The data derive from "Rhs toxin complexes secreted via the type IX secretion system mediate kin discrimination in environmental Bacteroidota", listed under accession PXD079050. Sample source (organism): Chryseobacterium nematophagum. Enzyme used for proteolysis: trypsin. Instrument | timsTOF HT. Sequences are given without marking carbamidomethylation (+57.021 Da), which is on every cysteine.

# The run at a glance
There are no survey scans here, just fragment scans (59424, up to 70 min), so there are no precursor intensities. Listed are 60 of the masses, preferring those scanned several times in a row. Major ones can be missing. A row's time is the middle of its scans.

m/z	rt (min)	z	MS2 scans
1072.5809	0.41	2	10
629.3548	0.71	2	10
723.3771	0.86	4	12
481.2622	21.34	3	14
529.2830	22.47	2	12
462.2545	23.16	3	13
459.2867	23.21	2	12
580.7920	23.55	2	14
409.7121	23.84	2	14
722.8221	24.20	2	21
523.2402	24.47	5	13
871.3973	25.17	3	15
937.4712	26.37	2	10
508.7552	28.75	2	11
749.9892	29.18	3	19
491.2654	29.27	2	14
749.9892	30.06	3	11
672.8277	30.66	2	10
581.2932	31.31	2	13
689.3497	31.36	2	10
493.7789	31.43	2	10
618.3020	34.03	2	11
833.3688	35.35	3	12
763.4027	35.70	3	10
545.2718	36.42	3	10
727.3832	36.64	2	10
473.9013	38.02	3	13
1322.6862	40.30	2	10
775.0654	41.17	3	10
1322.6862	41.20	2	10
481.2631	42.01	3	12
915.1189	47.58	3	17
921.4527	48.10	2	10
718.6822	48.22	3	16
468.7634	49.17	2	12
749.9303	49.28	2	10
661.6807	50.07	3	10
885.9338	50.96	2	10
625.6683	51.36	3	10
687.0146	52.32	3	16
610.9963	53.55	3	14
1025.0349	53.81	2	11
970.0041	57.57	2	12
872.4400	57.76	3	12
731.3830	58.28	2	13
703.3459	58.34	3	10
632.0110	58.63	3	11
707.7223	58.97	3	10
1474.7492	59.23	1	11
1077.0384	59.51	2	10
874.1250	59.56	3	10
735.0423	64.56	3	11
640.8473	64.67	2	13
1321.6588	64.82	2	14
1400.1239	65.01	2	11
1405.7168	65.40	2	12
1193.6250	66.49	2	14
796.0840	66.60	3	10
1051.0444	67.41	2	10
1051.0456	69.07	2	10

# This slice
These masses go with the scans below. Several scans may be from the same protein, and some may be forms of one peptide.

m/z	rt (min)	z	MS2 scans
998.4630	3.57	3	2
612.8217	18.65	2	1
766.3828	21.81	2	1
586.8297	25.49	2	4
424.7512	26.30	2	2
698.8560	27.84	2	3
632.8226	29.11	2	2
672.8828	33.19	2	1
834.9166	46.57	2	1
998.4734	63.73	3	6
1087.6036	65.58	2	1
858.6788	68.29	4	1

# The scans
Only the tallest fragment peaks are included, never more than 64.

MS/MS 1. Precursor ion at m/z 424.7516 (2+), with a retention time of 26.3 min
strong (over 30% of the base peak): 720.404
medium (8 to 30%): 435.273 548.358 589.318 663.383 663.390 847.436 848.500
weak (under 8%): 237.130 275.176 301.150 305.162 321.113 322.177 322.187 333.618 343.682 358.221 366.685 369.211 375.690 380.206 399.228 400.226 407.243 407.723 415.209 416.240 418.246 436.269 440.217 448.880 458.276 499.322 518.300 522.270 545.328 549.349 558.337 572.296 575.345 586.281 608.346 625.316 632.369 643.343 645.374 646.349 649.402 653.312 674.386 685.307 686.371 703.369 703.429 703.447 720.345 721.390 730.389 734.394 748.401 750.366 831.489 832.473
Labelled peaks: 322.187 = y2 +FR, 435.273 = y3 +L, 548.358 = y4 +I, 663.383 = y5 +D, 720.404 = y6 +G, 301.150 = b3 +KGD, 674.386 = b6 +ILF, 305.162 = y2-NH3, 418.246 = y3-NH3, 645.374 = y5-H2O, 646.349 = y5-NH3, 416.240 = precursor-NH3++, 848.500 = precursor
Call: KGDILFR 0.99
Source protein: Cof-type HAD-IIB family hydrolase (D1632_11340, A0A3M7LBN0)

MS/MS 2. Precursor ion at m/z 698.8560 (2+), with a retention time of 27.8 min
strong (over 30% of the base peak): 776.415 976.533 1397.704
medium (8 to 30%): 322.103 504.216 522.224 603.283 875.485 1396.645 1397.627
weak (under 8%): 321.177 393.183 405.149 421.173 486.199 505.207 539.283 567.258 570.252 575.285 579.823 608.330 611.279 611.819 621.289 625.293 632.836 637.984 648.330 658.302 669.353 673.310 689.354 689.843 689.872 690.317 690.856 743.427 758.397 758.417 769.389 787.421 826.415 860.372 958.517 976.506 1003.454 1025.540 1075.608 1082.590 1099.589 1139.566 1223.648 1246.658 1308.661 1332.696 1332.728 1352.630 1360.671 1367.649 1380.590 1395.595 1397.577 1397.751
Labelled peaks: nothing assigned
Call: unknown

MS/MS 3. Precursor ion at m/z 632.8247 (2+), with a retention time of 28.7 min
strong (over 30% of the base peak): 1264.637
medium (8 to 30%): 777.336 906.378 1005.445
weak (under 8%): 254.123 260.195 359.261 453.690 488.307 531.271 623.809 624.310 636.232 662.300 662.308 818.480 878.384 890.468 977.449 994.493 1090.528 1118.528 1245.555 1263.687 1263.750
Labelled peaks: 260.195 = y2 +LK, 359.261 = y3 +V, 488.307 = y4 +E, 994.493 = y8, 531.271 = b4, 662.308 = b5 +M, 777.336 = b6 +D, 906.378 = b7 +E, 453.690 = b7++, 1005.445 = b8 +V, 1118.528 = b9 +L, 254.123 = b2-NH3, 878.384 = a7, 977.449 = a8, 1090.528 = a9, 623.809 = precursor-H2O++, 624.310 = precursor-NH3++, 1264.637 = precursor, 636.232 = PYMDE internal
Call: NRPYMDEVLK 0.99
Source protein: RHS repeat-associated core domain-containing protein (D1632_12645, A0A3M7L6U1)

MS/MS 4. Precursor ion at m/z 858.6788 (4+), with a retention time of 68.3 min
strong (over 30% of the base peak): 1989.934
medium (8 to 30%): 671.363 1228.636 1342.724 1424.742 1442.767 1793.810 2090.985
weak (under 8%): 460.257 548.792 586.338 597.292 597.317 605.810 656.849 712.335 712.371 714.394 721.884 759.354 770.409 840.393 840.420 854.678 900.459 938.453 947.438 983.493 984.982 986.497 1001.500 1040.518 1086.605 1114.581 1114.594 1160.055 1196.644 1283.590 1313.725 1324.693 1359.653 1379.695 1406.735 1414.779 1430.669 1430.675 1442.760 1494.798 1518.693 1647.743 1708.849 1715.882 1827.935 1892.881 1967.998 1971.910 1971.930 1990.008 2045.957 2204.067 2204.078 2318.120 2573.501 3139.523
Labelled peaks: 460.257 = y4, 597.317 = y5 +H, 712.335 = y6 +D, 840.393 = y7 +Q, 1040.518 = y9 +TV, 1283.590 = y11 +EN, 1430.669 = y12 +F, 759.354 = y13++ +S, 1793.810 = y15 +FE, 1892.881 = y16 +V, 1989.934 = y17 +P, 2090.985 = y18 +T, 2204.067 = y19 +L, 2318.120 = y20 +N, 1359.653 = y24++, 586.338 = b5, 714.394 = b6 +Q, 900.459 = b8 +GE, 1001.500 = b9 +T, 1114.594 = b10 +I, 1228.636 = b11 +N, 671.363 = b12++ +L, 1442.767 = b13 +T, 721.884 = b13++, 770.409 = b14++ +P, 1971.910 = y17-H2O, 3139.523 = y28-NH3, 983.493 = b9-H2O, 548.792 = b10-H2O++, 605.810 = b11-H2O++, 1324.693 = b12-NH3, 1424.742 = b13-H2O, 1414.779 = a13
Call: KFPNVQGETINLTPVFESFENTVQDHVEGR 0.99
Source protein: NH(3)-dependent NAD(+) synthetase (nadE, A0A3M7L9J0)

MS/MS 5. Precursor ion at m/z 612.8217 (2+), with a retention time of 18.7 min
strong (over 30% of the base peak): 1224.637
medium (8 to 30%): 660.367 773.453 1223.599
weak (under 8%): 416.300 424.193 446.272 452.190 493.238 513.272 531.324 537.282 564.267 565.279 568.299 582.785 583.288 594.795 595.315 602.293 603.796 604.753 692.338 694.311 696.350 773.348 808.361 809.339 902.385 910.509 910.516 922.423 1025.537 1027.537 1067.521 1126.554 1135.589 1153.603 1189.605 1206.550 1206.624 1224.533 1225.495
Labelled peaks: 416.300 = y3 +LKR, 531.324 = y4 +D, 660.367 = y5 +E, 773.453 = y6 +I, 910.509 = y7 +H, 1025.537 = y8 +D, 513.272 = y8++, 1153.603 = y9 +Q, 452.190 = b4, 565.279 = b5 +I, 694.311 = b6 +E, 809.339 = b7 +D, 922.423 = b8 +L, 1135.589 = y9-H2O, 568.299 = y9-H2O++, 424.193 = a4, 537.282 = a5, 1224.637 = precursor
Call: AQDHIEDLKR 0.99
Source protein: NH(3)-dependent NAD(+) synthetase (nadE, A0A3M7L9J0)

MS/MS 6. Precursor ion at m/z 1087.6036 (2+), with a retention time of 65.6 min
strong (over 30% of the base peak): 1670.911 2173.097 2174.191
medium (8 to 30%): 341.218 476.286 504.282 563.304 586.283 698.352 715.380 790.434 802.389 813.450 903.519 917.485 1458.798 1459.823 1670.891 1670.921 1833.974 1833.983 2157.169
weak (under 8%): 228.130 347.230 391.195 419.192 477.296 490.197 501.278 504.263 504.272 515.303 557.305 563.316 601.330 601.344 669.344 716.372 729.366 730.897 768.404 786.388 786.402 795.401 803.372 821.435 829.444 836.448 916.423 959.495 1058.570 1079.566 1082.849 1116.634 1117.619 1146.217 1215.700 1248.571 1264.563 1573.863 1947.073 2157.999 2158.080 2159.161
Labelled peaks: 347.230 = y3 +ISK, 563.304 = y5 +TD, 790.434 = y7 +NI, 903.519 = y8 +I, 1116.634 = y10 +NV, 1215.700 = y11 +V, 1459.823 = y13 +PF, 1573.863 = y14 +N, 1670.911 = y15 +P, 1833.974 = y16 +Y, 917.485 = y16++, 1947.073 = y17 +L, 228.130 = b2 +IN, 341.218 = b3 +L, 504.282 = b4 +Y, 601.330 = b5 +P, 715.380 = b6 +N, 959.495 = b8 +PF, 1058.570 = b9 +V, 698.352 = b6-NH3, 795.401 = b7-NH3, 476.286 = a4, 2174.191 = precursor, 391.195 = NLY internal
Call: INLYPNPFVNVINITDISK 0.99
Source protein: T9SS C-terminal target domain-containing protein (D1632_13480, A0A3M7L7M7)

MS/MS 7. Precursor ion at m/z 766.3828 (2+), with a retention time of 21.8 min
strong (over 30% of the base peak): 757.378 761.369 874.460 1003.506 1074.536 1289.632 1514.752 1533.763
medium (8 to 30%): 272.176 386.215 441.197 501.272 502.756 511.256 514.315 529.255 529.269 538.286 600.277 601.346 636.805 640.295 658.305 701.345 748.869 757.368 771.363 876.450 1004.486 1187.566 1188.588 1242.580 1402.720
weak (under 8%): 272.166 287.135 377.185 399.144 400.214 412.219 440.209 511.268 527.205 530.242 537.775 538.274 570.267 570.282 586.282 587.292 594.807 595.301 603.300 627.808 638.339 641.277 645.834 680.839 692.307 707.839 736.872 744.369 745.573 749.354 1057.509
Labelled peaks: 272.176 = y2 +PR, 386.215 = y3 +N, 514.315 = y4 +K, 601.346 = y5 +S, 761.369 = y6 +C, 874.460 = y7 +I, 1003.506 = y8 +E, 1074.536 = y9 +A, 537.775 = y9++, 1188.588 = y10 +N, 1289.632 = y11 +T, 1402.720 = y12 +L, 529.255 = b5, 658.305 = b6 +E, 1057.509 = y9-NH3, 586.282 = y10-NH3++, 636.805 = y11-NH3++, 440.209 = b4-H2O, 441.197 = b4-NH3, 511.256 = b5-H2O, 640.295 = b6-H2O, 641.277 = b6-NH3, 1242.580 = b11-H2O, 501.272 = a5, 757.378 = precursor-H2O++, 287.135 = TNA internal, 538.274 = y9++ M+1
Call: ELTNAEICSKNPR 0.99
Source protein: SPOR domain-containing protein (D1632_02780, A0A3M7LFN8)

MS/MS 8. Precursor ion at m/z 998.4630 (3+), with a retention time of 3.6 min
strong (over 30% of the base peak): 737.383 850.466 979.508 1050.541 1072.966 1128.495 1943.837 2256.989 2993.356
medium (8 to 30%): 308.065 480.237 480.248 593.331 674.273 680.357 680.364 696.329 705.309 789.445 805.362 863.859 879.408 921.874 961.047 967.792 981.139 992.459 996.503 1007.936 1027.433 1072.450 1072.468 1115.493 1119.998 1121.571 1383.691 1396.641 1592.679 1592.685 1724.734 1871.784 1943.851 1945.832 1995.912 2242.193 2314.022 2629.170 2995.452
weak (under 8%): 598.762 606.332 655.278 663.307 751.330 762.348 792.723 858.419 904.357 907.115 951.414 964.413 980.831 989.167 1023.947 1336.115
Labelled peaks: 480.248 = y4, 593.331 = y5 +I, 680.364 = y6 +S, 737.383 = y7 +G, 850.466 = y8 +L, 979.508 = y9 +E, 1050.541 = y10 +A, 1121.571 = y11 +A, 1383.691 = y13 +DF, 1943.837 = b19, 1007.936 = b20++ +A, 1072.468 = b21++ +E, 2256.989 = b22 +L, 2314.022 = b23 +G, 2629.170 = b26 +SID, 1592.685 = b16-H2O, 1119.998 = b22-H2O++, 992.459 = precursor-H2O+++, 1072.966 = b21++ M+1
Call: MAADDEVFKTSDAASADFAAELGSIDFAK 0.90
Source protein: DUF2589 domain-containing protein (D1631_00910, A0A3M7TJF4)

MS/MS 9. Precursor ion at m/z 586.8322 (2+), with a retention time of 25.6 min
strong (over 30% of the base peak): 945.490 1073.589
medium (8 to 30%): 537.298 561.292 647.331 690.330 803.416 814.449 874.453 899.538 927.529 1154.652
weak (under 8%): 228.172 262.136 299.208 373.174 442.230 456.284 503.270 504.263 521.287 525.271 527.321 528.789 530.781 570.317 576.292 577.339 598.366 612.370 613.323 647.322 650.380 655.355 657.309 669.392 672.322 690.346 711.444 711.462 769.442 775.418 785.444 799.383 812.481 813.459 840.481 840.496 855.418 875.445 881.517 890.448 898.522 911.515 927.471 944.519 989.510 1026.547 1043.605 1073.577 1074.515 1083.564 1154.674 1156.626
Labelled peaks: 262.136 = y2 +DK, 504.263 = y4 +LE, 561.292 = y5 +G, 690.330 = y6 +E, 803.416 = y7 +L, 874.453 = y8 +A, 945.490 = y9 +A, 1073.589 = y10 +K, 537.298 = y10++, 228.172 = b2 +VK, 299.208 = b3 +A, 612.370 = b6 +ALE, 669.392 = b7 +G, 911.515 = b9 +LE, 1026.547 = b10 +D, 373.174 = y3-H2O, 672.322 = y6-H2O, 927.471 = y9-H2O, 528.789 = y10-NH3++
Call: VKAALEGLEDK 0.99
Source protein: SPOR domain-containing protein (D1632_02780, A0A3M7LFN8)

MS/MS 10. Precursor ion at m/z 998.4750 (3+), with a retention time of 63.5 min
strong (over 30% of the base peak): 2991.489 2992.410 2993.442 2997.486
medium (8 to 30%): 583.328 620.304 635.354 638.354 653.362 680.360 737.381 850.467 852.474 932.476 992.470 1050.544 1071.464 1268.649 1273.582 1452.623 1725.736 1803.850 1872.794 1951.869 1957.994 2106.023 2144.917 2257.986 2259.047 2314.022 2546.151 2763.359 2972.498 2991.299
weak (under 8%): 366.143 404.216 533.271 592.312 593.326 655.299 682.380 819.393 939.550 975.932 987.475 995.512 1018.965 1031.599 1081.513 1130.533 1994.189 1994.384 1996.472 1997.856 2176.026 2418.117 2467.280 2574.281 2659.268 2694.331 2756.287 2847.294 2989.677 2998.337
Same precursor as scan 8, but 60 min later. Shared peaks include that scan's b23, y5, y6, y7, y8 and y10.
Labelled peaks: 593.326 = y5, 680.360 = y6 +S, 737.381 = y7 +G, 850.467 = y8 +L, 1050.544 = y10 +AE, 1268.649 = y12 +FA, 1452.623 = b14, 1725.736 = b17 +SAD, 1872.794 = b18 +F, 2314.022 = b23, 2847.294 = b28, 1997.856 = b20-NH3, 992.470 = precursor-H2O+++
Call: MAADDEVFKTSDAASADFAAELGSIDFAK 0.90
Source protein: DUF2589 domain-containing protein (D1631_00910, A0A3M7TJF4)

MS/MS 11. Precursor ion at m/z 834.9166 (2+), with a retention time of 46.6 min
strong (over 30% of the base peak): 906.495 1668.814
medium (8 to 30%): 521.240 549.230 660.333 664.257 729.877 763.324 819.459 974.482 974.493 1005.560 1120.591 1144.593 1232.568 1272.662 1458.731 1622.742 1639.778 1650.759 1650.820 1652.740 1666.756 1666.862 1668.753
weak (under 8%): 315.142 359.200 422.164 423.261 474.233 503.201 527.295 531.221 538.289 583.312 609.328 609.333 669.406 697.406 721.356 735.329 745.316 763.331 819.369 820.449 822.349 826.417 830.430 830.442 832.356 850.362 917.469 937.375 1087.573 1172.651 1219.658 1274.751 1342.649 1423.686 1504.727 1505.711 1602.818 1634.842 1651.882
Labelled peaks: 423.261 = y3 +LYK, 538.289 = y4 +D, 609.328 = y5 +A, 819.459 = y7 +PI, 906.495 = y8 +S, 1005.560 = y9 +V, 1120.591 = y10 +D, 1219.658 = y11 +V, 549.230 = b6, 664.257 = b7 +D, 763.324 = b8 +V, 850.362 = b9 +S, 531.221 = b6-H2O, 745.316 = b8-H2O, 832.356 = b9-H2O, 735.329 = a8, 1668.814 = precursor
Call: YGDGGVDVSPIADLYK 0.99
Source protein: NH(3)-dependent NAD(+) synthetase (nadE, A0A3M7L9J0)

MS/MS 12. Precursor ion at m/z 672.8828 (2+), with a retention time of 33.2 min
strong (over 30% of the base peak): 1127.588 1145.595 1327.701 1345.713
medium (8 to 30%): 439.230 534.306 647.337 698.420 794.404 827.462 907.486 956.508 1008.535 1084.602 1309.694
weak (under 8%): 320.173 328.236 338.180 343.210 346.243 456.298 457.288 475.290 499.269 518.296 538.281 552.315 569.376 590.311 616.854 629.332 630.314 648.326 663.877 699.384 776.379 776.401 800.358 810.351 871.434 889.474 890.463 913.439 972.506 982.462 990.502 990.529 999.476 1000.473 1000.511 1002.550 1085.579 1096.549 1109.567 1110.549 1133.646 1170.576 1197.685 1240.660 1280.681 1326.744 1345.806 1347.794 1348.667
Labelled peaks: 343.210 = y3 +PAR, 456.298 = y4 +I, 569.376 = y5 +I, 698.420 = y6 +E, 827.462 = y7 +E, 956.508 = y8 +E, 1084.602 = y9 +K, 1197.685 = y10 +L, 518.296 = b4, 647.337 = b5 +E, 776.379 = b6 +E, 889.474 = b7 +I, 1002.550 = b8 +I, 629.332 = b5-H2O, 630.314 = b5-NH3, 663.877 = precursor-H2O++
Call: FLKEEEIIPAR 0.99
Source protein: FAD-binding oxidoreductase (D1632_13630, A0A3M7L9D4)

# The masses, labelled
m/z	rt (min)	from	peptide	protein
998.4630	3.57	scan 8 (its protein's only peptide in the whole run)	MAADDEVFKTSDAASADFAAELGSIDFAK	DUF2589 domain-containing protein (A0A3M7TJF4) (rests on one peptide)
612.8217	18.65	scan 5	AQDHIEDLKR	nadE
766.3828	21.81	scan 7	ELTNAEICSKNPR	SPOR domain-containing protein (A0A3M7LFN8)
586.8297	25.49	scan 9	VKAALEGLEDK	SPOR domain-containing protein (A0A3M7LFN8)
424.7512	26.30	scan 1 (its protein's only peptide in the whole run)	KGDILFR	Cof-type HAD-IIB family hydrolase (A0A3M7LBN0) (rests on one peptide)
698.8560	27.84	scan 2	not assigned	-
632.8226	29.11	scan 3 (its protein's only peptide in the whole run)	NRPYMDEVLK	RHS repeat-associated core domain-containing protein (A0A3M7L6U1) (rests on one peptide)
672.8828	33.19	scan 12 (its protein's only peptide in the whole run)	FLKEEEIIPAR	FAD-binding oxidoreductase (A0A3M7L9D4) (rests on one peptide)
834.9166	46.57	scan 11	YGDGGVDVSPIADLYK	nadE
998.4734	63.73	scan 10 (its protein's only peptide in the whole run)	MAADDEVFKTSDAASADFAAELGSIDFAK	DUF2589 domain-containing protein (A0A3M7TJF4) (rests on one peptide)
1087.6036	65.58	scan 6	INLYPNPFVNVINITDISK	T9SS C-terminal target domain-containing protein (A0A3M7L7M7)
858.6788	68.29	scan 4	KFPNVQGETINLTPVFESFENTVQDHVEGR	nadE

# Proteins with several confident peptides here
- Scans 4, 5 and 11: 3 peptides of NH(3)-dependent NAD(+) synthetase (nadE, A0A3M7L9J0). These scans cover residues 67-106 and 154-169 of its 264 residues.
- Scans 7 and 9: 2 peptides of SPOR domain-containing protein (D1632_02780, A0A3M7LFN8). These scans cover residues 43-53 and 83-95 of its 178 residues.